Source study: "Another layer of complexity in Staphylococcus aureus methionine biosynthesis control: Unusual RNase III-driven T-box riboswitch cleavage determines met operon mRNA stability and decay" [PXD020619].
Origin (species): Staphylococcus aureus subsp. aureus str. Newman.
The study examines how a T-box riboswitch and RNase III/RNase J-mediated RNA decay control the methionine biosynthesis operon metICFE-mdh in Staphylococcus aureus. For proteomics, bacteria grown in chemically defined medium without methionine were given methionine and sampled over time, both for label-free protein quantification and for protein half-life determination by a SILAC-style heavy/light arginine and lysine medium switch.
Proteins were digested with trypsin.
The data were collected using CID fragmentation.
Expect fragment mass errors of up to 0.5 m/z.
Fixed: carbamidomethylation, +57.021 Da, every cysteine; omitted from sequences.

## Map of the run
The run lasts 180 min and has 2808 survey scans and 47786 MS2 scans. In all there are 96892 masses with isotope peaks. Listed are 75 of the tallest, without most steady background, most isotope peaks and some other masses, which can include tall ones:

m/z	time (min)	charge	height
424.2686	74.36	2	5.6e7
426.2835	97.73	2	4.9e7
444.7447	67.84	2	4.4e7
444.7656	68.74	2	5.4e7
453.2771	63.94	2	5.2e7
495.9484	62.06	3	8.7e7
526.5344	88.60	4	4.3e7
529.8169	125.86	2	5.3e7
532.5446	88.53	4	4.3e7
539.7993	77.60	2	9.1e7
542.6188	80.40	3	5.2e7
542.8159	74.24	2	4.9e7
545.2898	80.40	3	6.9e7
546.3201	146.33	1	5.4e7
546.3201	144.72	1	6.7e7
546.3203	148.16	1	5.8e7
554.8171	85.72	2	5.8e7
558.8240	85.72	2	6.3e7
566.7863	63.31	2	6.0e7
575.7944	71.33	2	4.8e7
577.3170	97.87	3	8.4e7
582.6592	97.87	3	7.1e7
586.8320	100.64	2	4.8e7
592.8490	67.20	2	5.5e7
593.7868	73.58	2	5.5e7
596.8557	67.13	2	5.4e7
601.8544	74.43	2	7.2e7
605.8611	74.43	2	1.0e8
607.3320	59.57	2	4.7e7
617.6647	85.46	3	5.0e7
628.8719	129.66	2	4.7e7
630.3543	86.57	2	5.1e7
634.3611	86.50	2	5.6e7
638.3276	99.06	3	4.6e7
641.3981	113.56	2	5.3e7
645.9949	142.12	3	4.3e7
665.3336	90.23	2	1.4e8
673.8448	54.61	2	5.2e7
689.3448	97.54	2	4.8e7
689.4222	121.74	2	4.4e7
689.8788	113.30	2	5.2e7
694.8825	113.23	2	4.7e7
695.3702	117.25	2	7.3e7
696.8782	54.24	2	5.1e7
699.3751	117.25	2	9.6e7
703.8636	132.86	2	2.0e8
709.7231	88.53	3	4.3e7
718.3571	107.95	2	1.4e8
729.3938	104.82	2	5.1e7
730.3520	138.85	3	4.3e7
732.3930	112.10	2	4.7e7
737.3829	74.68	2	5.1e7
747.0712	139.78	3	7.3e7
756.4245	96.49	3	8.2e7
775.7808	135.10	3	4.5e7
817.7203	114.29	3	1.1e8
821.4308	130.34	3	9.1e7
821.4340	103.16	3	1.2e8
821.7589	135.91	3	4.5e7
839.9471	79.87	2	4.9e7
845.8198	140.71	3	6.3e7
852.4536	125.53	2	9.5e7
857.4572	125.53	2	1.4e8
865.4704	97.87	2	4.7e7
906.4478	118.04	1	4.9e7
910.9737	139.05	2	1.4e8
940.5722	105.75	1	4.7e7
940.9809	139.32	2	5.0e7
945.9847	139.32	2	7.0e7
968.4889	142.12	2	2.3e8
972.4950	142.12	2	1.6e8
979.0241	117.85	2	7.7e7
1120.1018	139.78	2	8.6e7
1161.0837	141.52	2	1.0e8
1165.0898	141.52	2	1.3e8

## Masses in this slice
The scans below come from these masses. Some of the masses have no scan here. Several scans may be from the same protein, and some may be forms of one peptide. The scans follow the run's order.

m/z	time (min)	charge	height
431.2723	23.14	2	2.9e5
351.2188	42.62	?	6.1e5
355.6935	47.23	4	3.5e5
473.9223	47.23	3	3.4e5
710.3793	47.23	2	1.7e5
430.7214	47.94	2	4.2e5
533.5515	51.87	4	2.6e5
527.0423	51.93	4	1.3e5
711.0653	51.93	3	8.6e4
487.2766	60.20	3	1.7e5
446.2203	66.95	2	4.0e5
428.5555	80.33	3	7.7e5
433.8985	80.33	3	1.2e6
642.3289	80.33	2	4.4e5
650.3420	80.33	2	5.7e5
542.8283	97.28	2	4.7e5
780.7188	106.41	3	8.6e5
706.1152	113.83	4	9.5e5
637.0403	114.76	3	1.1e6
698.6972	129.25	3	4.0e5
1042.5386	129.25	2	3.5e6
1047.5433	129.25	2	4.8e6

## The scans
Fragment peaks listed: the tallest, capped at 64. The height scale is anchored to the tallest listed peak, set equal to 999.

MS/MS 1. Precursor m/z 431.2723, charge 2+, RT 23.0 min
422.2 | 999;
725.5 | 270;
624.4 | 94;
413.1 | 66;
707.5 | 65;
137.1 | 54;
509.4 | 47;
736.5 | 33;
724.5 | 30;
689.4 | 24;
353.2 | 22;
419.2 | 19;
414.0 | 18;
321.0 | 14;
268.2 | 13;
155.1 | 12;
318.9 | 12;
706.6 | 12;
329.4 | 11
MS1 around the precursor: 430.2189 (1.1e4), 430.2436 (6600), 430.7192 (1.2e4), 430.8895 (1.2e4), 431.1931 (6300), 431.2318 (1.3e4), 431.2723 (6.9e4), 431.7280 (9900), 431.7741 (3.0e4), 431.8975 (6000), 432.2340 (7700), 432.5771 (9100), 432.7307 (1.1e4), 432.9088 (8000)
First choice: K[Label:13C(6)15N(2)]TDLQLK[Label:13C(6)15N(2)]
Probability correct: 0.99
Marked peaks: 137.1: y1-H2O, 268.2: y2, 353.2: b3, 422.2: precursor-H2O 2+, 509.4: y4, 624.4: y5, 689.4: b6-H2O, 725.5: y6

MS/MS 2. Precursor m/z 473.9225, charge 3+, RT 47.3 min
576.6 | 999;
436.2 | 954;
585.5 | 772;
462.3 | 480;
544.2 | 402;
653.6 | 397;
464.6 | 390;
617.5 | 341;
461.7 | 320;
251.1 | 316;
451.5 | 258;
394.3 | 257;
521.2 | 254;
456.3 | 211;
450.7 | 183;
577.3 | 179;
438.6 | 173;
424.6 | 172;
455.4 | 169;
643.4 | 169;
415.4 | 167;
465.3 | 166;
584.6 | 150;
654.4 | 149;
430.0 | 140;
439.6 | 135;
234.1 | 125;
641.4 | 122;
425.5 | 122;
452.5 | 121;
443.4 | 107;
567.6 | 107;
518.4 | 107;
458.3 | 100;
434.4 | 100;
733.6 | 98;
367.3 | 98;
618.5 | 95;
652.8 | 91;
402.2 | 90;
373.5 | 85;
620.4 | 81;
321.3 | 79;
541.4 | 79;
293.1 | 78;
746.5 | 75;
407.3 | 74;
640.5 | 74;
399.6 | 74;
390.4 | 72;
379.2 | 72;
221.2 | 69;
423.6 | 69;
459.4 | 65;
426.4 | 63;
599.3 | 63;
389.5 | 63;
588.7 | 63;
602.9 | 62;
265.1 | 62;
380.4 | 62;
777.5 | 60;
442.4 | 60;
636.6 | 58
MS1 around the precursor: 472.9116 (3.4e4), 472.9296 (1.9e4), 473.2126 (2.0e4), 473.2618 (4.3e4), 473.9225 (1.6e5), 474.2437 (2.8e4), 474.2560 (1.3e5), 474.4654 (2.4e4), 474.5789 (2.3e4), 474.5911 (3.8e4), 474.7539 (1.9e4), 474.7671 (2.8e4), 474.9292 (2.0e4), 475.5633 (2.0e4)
First choice: LHQFDK[Label:13C(6)15N(2)]VEMVR[Label:13C(6)15N(4)]
Probability correct: 0.99
Marked peaks: 251.1: b2, 321.3: b5 2+, 379.2: b3, 389.5: b6 2+, 390.4: y6 2+, 415.4: y3, 436.2: y10 3+, 521.2: y8 2+, 544.2: y4, 585.5: y9 2+, 641.4: b5, 643.4: y5, 777.5: b6

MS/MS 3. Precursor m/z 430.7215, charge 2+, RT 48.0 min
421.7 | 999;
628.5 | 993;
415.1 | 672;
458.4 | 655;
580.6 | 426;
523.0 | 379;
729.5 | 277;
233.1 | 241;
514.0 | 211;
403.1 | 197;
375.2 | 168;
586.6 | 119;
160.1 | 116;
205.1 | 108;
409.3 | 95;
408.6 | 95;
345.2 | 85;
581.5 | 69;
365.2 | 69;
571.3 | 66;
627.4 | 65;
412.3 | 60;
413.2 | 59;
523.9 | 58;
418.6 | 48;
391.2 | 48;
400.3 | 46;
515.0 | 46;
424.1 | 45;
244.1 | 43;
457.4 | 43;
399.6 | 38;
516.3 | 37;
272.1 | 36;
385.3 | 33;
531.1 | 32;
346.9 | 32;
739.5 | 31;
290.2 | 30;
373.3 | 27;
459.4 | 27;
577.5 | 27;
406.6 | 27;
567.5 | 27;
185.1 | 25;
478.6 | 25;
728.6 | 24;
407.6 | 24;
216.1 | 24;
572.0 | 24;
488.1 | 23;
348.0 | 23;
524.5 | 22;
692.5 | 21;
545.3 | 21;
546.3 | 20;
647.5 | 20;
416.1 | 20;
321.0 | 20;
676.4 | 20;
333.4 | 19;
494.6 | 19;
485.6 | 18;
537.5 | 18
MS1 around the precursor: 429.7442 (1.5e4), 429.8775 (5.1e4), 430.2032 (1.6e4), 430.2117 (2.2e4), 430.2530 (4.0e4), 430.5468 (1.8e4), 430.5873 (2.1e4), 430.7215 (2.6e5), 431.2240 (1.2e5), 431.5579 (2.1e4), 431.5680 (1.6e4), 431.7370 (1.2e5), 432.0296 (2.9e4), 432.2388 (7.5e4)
First choice: MTGILCR[Label:13C(6)15N(4)]
Probability correct: 0.99
Marked peaks: 185.1: y1, 205.1: a2, 233.1: b2, 272.1: b3-H2O, 290.2: b3, 345.2: y2, 375.2: a4, 385.3: b4-H2O, 403.1: b4, 421.7: precursor-H2O 2+, 458.4: y3, 459.4: y3 isotope, 516.3: b5, 571.3: y4, 628.5: y5, 676.4: b6, 729.5: y6

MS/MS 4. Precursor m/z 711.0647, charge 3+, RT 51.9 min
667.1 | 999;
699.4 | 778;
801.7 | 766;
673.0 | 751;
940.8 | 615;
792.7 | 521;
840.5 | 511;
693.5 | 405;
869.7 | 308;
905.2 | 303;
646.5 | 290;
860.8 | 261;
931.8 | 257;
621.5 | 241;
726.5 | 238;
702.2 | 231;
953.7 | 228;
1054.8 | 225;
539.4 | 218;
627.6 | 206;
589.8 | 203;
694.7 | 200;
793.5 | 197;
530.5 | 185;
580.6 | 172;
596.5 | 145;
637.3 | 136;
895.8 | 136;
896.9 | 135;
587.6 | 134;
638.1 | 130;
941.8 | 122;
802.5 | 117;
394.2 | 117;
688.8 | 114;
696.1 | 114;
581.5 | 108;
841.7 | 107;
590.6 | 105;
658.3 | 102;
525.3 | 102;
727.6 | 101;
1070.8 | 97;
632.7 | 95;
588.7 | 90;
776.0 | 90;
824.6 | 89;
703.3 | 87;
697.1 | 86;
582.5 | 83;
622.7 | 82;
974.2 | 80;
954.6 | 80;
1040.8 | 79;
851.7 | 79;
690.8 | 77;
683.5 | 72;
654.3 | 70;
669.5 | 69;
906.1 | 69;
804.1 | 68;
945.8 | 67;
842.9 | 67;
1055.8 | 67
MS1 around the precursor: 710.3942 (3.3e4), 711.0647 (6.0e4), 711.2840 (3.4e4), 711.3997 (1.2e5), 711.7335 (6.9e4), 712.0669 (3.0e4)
First choice: DK[Label:13C(6)15N(2)]AAK[Label:13C(6)15N(2)]PELAHTLNGSGLAVGR[Label:13C(6)15N(4)]
Probability correct: 0.99
Marked peaks: 530.5: b5, 539.4: b10 2+, 596.5: y12 2+, 627.6: b6, 646.5: b12 2+, 669.5: y7, 673.0: y20 3+, 688.8: y14 2+, 726.5: y8, 727.6: y8 isotope, 801.7: y16 2+, 804.1: b16 2+, 840.5: y9, 841.7: y9 isotope, 860.8: b17 2+ or y17-H2O 2+, 869.7: b8 or y17 2+, 905.2: y18 2+, 940.8: y19 2+ or b9, 945.8: b19 2+, 953.7: y10, 954.6: y10 isotope, 974.2: b20 2+, 1054.8: y11, 1055.8: y11 isotope

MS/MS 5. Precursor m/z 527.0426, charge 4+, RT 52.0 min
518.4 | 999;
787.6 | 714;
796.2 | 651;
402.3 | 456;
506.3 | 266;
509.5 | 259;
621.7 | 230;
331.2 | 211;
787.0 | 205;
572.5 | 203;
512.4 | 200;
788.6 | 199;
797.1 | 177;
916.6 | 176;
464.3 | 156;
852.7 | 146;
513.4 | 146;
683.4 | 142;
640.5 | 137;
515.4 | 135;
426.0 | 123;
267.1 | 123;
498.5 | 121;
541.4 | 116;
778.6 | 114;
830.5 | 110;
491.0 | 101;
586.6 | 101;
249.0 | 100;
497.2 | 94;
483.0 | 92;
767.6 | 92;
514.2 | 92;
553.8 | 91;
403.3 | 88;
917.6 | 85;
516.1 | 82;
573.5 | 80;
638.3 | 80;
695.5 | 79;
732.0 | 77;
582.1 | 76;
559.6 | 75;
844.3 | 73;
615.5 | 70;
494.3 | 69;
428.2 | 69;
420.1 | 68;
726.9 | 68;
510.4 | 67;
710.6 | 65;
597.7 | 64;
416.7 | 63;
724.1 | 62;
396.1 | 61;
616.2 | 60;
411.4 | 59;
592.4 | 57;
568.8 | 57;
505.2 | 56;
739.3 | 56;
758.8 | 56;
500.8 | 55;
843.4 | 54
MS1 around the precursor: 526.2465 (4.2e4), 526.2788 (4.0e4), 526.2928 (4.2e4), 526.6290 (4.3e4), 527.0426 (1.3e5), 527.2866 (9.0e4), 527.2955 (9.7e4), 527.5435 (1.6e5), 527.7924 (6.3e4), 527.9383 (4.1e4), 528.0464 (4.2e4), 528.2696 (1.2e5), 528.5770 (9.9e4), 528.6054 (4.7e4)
First choice: DKAAKPELAHTLNGSGLAVGR
Probability correct: 0.99
Marked peaks: 331.2: y3, 402.3: y4, 403.3: y4 isotope, 515.4: y5, 572.5: y6, 573.5: y6 isotope, 582.1: b11 2+, 621.7: y19 3+, 683.4: y14 2+, 695.5: b13 2+, 724.1: b14 2+, 767.6: b15 2+, 796.2: b16 2+, 830.5: y9, 852.7: b17 2+

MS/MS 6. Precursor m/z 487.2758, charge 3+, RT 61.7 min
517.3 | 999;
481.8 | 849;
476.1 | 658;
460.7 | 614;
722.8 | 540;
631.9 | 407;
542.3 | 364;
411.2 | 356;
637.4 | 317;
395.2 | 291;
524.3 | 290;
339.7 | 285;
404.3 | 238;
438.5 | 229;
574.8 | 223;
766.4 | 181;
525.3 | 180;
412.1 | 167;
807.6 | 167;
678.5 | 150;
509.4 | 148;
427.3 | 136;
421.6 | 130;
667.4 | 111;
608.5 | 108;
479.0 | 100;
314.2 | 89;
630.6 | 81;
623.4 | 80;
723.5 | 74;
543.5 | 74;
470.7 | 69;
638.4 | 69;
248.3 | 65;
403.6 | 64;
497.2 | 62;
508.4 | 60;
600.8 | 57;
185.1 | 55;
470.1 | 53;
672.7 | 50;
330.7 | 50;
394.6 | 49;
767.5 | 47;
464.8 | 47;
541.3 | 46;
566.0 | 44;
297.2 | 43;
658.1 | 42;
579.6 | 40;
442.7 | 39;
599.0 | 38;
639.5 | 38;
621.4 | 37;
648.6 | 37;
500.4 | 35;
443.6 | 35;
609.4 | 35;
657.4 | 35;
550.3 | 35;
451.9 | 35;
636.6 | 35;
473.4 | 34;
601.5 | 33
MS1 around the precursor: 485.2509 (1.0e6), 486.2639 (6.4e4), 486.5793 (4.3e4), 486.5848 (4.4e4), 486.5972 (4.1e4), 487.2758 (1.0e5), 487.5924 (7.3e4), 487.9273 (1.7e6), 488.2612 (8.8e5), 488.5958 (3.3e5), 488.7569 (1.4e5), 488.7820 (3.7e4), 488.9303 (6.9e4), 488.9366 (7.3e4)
First choice: LFR[Label:13C(6)15N(4)]NEPDTVK[Label:13C(6)15N(2)]SK[Label:13C(6)15N(2)]
Probability correct: 0.80
Marked peaks: 427.3: b3, 460.7: y8 2+, 517.3: y9 2+, 524.3: b4-NH3, 541.3: b4

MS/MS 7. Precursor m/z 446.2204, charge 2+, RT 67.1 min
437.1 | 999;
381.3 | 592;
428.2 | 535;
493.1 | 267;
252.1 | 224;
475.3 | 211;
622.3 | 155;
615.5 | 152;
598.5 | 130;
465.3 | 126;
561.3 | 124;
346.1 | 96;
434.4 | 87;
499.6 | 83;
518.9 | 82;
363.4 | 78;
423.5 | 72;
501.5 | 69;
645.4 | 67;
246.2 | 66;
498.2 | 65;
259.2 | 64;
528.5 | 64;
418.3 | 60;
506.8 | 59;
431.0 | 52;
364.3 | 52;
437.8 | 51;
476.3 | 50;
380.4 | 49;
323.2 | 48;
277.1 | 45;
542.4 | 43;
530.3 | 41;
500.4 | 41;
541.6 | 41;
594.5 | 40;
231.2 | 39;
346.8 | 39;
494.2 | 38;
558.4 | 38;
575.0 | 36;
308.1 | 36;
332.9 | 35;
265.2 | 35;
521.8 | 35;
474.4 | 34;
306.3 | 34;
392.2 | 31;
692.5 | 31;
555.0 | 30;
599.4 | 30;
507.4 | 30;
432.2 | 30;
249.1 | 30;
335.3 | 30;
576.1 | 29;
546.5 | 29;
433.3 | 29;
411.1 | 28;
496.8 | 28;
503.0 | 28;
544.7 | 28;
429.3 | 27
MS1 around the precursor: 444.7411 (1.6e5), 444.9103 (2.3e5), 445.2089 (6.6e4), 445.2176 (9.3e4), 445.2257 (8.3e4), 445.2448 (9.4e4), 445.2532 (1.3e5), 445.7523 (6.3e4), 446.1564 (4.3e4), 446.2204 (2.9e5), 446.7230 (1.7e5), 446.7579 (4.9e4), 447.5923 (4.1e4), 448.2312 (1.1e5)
First choice: EFSFEPK[Label:13C(6)15N(2)]
Probability correct: 0.95
Marked peaks: 252.1: y2, 259.2: b2-H2O, 277.1: b2, 346.1: b3-H2O, 381.3: y3, 437.1: precursor-H2O 2+, 528.5: y4, 598.5: y5-NH3, 599.4: y5-NH3 isotope, 615.5: y5, 622.3: b5-H2O

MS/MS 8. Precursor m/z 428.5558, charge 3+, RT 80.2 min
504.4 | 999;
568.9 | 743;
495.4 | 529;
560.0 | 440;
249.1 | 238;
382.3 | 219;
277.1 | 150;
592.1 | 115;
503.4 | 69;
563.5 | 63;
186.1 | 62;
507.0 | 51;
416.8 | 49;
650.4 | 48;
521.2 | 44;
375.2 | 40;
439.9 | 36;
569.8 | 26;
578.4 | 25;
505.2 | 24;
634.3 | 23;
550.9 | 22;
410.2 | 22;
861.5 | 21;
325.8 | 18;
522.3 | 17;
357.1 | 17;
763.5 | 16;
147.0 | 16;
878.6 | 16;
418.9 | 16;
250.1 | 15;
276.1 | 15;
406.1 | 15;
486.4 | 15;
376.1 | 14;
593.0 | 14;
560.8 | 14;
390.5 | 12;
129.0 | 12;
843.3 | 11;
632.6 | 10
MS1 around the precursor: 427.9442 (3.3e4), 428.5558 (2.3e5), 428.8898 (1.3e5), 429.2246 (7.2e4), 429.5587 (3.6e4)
First choice: FEEDLFKVEK
Probability correct: 0.99
Marked peaks: 249.1: a2, 277.1: b2, 375.2: y3, 376.1: y3 isotope, 382.3: y6 2+ or b6-H2O 2+, 439.9: y7 2+, 495.4: y8-H2O 2+, 503.4: y4, 504.4: y8 2+, 521.2: b4, 522.3: b4 isotope, 560.0: y9-H2O 2+, 568.9: y9 2+, 634.3: b5, 650.4: y5, 763.5: y6, 861.5: y7-NH3

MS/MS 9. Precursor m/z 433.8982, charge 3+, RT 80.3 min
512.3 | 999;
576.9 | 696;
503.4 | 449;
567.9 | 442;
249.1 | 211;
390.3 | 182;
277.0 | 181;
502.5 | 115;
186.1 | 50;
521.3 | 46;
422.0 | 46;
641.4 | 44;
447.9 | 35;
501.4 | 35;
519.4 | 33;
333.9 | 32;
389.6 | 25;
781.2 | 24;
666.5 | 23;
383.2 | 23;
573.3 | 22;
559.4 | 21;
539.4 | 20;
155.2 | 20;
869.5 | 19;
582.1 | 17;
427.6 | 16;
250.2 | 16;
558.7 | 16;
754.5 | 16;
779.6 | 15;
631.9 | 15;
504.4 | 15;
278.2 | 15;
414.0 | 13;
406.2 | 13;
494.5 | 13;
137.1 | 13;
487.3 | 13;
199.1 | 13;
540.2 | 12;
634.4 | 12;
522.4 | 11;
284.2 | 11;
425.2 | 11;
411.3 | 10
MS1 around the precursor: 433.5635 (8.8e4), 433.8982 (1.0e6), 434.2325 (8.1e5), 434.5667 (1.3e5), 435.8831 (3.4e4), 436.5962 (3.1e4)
Against scan 8, the neutral mass is about 16.03 Da heavier. Shared peaks include that scan's b2 and b4. Moved by the same mass, divided by the ion's charge: scan 8's y4 to 519.4, y5 to 666.5, y7 2+ to 447.9, y8 2+ to 512.3, y9 2+ to 576.9.
First choice: FEEDLFK[Label:13C(6)15N(2)]VEK[Label:13C(6)15N(2)]
Probability correct: 0.99
Marked peaks: 249.1: a2, 277.0: b2, 333.9: y5 2+, 383.2: y3, 390.3: y6 2+, 447.9: y7 2+, 501.4: y4-H2O, 502.5: y4-NH3, 503.4: y8-H2O 2+ or b4-H2O, 512.3: y8 2+, 519.4: y4, 521.3: b4, 522.4: b4 isotope, 567.9: y9-H2O 2+, 573.3: b9 2+, 576.9: y9 2+, 666.5: y5, 781.2: b6

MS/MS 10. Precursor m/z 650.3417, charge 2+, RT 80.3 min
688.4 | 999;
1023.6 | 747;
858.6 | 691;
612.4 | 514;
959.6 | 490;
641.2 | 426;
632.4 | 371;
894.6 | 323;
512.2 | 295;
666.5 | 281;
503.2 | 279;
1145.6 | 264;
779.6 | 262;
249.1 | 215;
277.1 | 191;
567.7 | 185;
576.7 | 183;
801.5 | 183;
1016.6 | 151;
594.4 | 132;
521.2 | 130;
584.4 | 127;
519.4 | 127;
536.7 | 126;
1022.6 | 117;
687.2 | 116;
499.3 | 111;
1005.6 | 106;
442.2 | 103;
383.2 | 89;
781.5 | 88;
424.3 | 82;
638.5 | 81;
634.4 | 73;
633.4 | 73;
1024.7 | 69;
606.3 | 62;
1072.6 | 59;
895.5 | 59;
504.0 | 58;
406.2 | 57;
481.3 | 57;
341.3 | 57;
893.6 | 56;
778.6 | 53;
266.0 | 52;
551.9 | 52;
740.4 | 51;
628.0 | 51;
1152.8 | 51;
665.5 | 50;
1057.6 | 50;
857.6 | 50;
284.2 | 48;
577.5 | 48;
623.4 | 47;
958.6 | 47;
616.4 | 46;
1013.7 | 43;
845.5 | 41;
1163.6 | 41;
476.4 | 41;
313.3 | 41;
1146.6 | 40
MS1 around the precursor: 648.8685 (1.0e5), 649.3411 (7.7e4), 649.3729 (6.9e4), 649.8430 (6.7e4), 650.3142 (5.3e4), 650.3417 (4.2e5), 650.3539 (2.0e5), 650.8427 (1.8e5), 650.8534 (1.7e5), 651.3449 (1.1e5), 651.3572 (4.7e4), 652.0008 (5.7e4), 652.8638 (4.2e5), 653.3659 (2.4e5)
Same neutral mass as scan 9, in a different charge state and at about the same time. The peaks in common include scan 9's b2, b4, b6, y3, y4 and y5.
First choice: FEEDLFK[Label:13C(6)15N(2)]VEK[Label:13C(6)15N(2)]
Probability correct: 0.99
Marked peaks: 249.1: a2, 277.1: b2, 284.2: y2, 383.2: y3, 406.2: b3, 503.2: b4-H2O, 519.4: y4, 521.2: b4, 616.4: b5-H2O, 634.4: b5, 641.2: precursor-H2O 2+, 666.5: y5, 779.6: y6, 781.5: b6, 894.6: y7, 895.5: y7 isotope, 1005.6: y8-H2O, 1016.6: b8, 1023.6: y8, 1024.7: y8 isotope, 1145.6: b9, 1146.6: b9 isotope, 1152.8: y9

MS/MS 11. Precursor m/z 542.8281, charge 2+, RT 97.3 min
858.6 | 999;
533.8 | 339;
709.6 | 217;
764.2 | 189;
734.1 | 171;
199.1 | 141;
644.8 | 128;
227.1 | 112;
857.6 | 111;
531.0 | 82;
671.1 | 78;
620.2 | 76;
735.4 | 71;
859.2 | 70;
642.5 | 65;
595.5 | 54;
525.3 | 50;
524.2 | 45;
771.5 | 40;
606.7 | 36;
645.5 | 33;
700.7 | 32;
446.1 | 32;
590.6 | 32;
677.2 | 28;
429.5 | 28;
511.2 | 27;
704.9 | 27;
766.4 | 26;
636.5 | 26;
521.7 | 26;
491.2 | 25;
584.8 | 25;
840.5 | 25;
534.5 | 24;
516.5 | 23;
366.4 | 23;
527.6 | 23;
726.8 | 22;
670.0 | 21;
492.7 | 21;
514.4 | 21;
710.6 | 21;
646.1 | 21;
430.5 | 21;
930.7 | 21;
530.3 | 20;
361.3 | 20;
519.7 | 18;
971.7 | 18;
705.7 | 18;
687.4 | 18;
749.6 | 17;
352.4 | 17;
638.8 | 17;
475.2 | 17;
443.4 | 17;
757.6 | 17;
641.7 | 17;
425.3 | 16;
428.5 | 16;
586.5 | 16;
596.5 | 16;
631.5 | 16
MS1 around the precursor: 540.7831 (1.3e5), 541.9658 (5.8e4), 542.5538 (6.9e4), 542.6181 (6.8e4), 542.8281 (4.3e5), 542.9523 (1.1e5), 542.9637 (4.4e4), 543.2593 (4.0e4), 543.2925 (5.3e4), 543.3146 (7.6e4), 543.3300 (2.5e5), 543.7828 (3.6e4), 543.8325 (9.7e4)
First choice: LISEFNLLK[Label:13C(6)15N(2)]
Probability correct: 0.99
Marked peaks: 199.1: a2, 227.1: b2, 533.8: precursor-H2O 2+, 590.6: b5, 642.5: y5, 771.5: y6, 840.5: y7-H2O, 858.6: y7, 930.7: b8

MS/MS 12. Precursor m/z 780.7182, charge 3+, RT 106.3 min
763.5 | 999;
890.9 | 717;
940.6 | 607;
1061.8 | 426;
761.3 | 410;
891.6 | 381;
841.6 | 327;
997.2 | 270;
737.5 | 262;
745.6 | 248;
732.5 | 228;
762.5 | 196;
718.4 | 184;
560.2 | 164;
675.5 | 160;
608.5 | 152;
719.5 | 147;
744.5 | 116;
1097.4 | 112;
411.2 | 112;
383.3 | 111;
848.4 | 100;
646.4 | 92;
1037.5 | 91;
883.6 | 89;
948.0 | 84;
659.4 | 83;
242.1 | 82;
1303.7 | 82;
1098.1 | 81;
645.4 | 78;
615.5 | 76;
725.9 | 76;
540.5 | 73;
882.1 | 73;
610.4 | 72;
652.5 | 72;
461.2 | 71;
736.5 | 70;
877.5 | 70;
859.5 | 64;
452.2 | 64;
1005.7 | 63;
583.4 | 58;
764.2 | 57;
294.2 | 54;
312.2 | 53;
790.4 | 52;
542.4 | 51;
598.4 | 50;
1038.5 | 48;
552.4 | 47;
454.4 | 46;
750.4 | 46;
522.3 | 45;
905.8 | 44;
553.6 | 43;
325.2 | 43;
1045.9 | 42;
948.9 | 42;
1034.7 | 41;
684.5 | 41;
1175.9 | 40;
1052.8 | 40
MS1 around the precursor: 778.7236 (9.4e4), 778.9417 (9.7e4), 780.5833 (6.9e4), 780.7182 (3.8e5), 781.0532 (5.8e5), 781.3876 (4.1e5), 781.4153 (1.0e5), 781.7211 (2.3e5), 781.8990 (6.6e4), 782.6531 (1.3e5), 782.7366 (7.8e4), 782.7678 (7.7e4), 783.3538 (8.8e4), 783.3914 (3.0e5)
First choice: FAELVVMSNPSKFEDAEDIAK
Probability correct: 0.99
Marked peaks: 461.2: b4, 542.4: b5-H2O, 560.2: b5, 583.4: y10 2+, 646.4: y6, 652.5: b12 2+, 659.4: b6, 675.5: y12 2+, 732.5: y13 2+, 761.3: y7, 762.5: y7 isotope, 841.6: y15 2+, 848.4: b15 2+, 859.5: b8-H2O, 877.5: b8, 883.6: b16 2+, 890.9: y16 2+, 940.6: y17 2+, 948.0: b17 2+, 997.2: y18 2+, 1005.7: b18 2+, 1037.5: y9, 1038.5: y9 isotope, 1061.8: y19 2+, 1097.4: y20 2+ or b20 2+, 1303.7: b12

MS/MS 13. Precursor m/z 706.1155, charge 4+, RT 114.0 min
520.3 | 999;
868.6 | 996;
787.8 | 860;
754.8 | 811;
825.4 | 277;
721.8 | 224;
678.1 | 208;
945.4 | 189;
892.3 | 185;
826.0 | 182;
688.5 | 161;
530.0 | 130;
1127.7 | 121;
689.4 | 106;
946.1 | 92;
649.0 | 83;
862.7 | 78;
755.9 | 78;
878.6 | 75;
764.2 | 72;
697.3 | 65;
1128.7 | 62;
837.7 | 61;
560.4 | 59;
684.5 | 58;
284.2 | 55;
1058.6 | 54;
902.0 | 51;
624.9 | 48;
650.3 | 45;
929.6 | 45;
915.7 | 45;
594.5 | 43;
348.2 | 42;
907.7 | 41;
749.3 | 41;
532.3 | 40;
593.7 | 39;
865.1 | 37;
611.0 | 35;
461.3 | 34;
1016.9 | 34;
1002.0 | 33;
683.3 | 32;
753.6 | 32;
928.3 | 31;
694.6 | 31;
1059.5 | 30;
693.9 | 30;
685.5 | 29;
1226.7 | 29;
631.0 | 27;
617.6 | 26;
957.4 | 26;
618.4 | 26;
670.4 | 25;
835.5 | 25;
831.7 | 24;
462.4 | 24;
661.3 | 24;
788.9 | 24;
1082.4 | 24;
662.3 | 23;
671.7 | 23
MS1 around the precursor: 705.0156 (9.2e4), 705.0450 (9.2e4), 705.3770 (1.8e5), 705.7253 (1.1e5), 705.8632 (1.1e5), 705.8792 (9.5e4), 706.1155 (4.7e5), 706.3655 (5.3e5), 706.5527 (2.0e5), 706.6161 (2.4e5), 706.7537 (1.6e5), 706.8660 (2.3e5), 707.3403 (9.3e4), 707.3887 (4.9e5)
First choice: FAELVVMSNPSK[Label:13C(6)15N(2)]FEDAEDIAK[Label:13C(6)15N(2)]ESLK[Label:13C(6)15N(2)]
Probability correct: 0.75
Marked peaks: 348.2: b3, 461.3: b4, 649.0: y17 3+, 678.1: y18 3+, 721.8: y19 3+, 754.8: y20 3+, 787.8: y21 3+, 825.4: y22 3+, 868.6: y23 3+, 892.3: y24 3+

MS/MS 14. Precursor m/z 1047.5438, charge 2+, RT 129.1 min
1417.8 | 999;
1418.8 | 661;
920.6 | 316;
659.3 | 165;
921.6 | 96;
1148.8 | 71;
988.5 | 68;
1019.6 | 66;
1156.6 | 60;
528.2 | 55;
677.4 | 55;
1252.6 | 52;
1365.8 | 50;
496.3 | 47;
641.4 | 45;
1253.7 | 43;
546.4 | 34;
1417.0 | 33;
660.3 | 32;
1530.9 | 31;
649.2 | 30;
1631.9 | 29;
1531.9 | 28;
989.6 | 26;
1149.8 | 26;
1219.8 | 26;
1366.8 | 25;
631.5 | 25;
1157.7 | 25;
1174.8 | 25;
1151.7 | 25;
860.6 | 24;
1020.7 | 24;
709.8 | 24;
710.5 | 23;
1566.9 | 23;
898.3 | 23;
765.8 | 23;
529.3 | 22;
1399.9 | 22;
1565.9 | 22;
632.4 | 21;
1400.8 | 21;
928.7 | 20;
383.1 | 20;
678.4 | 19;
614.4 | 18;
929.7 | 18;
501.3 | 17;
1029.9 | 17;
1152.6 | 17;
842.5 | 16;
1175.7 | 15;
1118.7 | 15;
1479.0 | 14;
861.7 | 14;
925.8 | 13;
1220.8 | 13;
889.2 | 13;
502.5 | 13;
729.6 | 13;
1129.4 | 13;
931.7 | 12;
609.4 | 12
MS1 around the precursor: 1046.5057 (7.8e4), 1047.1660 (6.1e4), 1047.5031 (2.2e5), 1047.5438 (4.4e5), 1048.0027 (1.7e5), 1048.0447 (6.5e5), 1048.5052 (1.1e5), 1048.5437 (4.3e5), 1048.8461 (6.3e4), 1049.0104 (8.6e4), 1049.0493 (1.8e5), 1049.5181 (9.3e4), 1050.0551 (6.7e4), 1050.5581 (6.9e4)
First choice: EGLYTIPTAEVPLTNFYR[Label:13C(6)15N(4)]
Probability correct: 0.99
Marked peaks: 546.4: b5-H2O, 609.4: y4, 659.3: b6-H2O, 677.4: b6, 678.4: b6 isotope, 710.5: y5, 920.6: y7, 921.6: y7 isotope, 928.7: b9-H2O, 1019.6: y8, 1020.7: y8 isotope, 1148.8: y9, 1149.8: y9 isotope, 1156.6: b11-H2O, 1174.8: b11, 1175.7: b11 isotope, 1219.8: y10, 1220.8: y10 isotope, 1399.9: y12-H2O, 1417.8: y12, 1418.8: y12 isotope, 1530.9: y13, 1531.9: y13 isotope, 1631.9: y14

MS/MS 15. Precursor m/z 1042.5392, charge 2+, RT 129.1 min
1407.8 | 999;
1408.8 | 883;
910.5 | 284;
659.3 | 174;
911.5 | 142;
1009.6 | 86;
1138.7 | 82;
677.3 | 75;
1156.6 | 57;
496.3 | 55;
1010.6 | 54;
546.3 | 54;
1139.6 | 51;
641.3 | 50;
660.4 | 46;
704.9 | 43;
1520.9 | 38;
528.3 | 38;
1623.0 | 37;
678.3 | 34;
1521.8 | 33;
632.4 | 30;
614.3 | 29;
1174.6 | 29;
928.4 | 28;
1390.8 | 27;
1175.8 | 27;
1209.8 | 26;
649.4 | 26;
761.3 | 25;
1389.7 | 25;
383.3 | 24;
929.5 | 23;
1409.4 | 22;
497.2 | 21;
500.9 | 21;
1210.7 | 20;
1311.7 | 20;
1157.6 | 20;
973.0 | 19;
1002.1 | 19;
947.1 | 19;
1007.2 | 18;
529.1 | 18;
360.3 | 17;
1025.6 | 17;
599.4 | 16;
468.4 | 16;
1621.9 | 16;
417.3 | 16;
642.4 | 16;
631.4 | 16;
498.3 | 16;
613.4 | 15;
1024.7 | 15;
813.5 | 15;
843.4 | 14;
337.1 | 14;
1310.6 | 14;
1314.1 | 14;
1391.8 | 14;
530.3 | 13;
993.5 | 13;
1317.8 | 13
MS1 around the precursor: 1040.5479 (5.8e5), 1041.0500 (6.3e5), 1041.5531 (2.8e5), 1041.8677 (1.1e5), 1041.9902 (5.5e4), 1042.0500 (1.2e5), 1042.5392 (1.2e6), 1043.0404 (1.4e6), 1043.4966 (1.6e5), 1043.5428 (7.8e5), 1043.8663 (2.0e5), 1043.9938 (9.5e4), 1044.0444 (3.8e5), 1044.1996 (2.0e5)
Relative to scan 14, this peptide measures about 10.01 Da lighter. Recurring here: that scan's b6 and b11. Shifted by that mass: scan 14's y7 to 910.5, y8 to 1009.6, y9 to 1138.7, y10 to 1209.8, y12 to 1407.8.
First choice: EGLYTIPTAEVPLTNFYR
Probability correct: 0.99
Marked peaks: 546.3: b5-H2O, 649.4: a6, 659.3: b6-H2O, 660.4: b6-H2O isotope, 677.3: b6, 678.3: b6 isotope, 761.3: y13 2+, 813.5: y6, 910.5: y7, 911.5: y7 isotope, 928.4: b9-H2O, 1009.6: y8, 1010.6: y8 isotope, 1138.7: y9, 1139.6: y9 isotope, 1156.6: b11-H2O, 1157.6: b11-H2O isotope, 1174.6: b11, 1175.8: b11 isotope, 1209.8: y10, 1210.7: y10 isotope, 1389.7: y12-H2O, 1390.8: y12-NH3, 1391.8: y12-NH3 isotope, 1407.8: y12, 1408.8: y12 isotope, 1520.9: y13, 1521.8: y13 isotope

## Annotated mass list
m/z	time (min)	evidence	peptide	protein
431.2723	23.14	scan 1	K[Label:13C(6)15N(2)]TDLQLK[Label:13C(6)15N(2)]	Uncharacterized protein (A0A0H3KG60)
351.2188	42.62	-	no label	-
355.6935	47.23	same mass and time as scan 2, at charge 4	LHQFDK[Label:13C(6)15N(2)]VEMVR[Label:13C(6)15N(4)]	serS
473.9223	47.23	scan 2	LHQFDK[Label:13C(6)15N(2)]VEMVR[Label:13C(6)15N(4)]	serS
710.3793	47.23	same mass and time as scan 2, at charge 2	LHQFDK[Label:13C(6)15N(2)]VEMVR[Label:13C(6)15N(4)]	serS
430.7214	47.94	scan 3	MTGILCR[Label:13C(6)15N(4)]	serS
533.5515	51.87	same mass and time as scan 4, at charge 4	DK[Label:13C(6)15N(2)]AAK[Label:13C(6)15N(2)]PELAHTLNGSGLAVGR[Label:13C(6)15N(4)]	serS
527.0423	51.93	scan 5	DKAAKPELAHTLNGSGLAVGR	serS
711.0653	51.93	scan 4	DK[Label:13C(6)15N(2)]AAK[Label:13C(6)15N(2)]PELAHTLNGSGLAVGR[Label:13C(6)15N(4)]	serS
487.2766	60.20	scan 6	LFR[Label:13C(6)15N(4)]NEPDTVK[Label:13C(6)15N(2)]SK[Label:13C(6)15N(2)] (uncertain)	serS, if the peptide is right
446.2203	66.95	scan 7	EFSFEPK[Label:13C(6)15N(2)]	serS
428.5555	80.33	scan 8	FEEDLFKVEK	serS
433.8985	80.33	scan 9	FEEDLFK[Label:13C(6)15N(2)]VEK[Label:13C(6)15N(2)]	serS
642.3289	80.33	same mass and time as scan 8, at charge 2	FEEDLFKVEK	serS
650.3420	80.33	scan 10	FEEDLFK[Label:13C(6)15N(2)]VEK[Label:13C(6)15N(2)]	serS
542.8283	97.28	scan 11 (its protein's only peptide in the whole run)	LISEFNLLK[Label:13C(6)15N(2)]	Uncharacterized protein (A0A0H3K843) (rests on one peptide)
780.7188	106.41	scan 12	FAELVVMSNPSKFEDAEDIAK	Uncharacterized protein (A0A0H3KG60)
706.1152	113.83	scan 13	FAELVVMSNPSK[Label:13C(6)15N(2)]FEDAEDIAK[Label:13C(6)15N(2)]ESLK[Label:13C(6)15N(2)] (uncertain)	Uncharacterized protein (A0A0H3KG60), if the peptide is right
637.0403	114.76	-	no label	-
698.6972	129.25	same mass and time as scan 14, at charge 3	EGLYTIPTAEVPLTNFYR[Label:13C(6)15N(4)]	serS
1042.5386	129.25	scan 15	EGLYTIPTAEVPLTNFYR	serS
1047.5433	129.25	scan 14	EGLYTIPTAEVPLTNFYR[Label:13C(6)15N(4)]	serS

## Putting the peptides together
- Scans 1 and 12: 2 peptides of Uncharacterized protein (NWMN_1196, A0A0H3KG60). These scans cover residues 10-30 and 65-71 of its 71 residues. Scan 13 may belong here too.
- Scans 2, 3, 4, 5, 7, 8, 9, 10, 14 and 15: 6 peptides of Serine--tRNA ligase (serS, A6QD48). These scans cover residues 97-103, 132-138, 214-241, 278-288 and 371-391 of its 428 residues. Scan 6 may belong here too.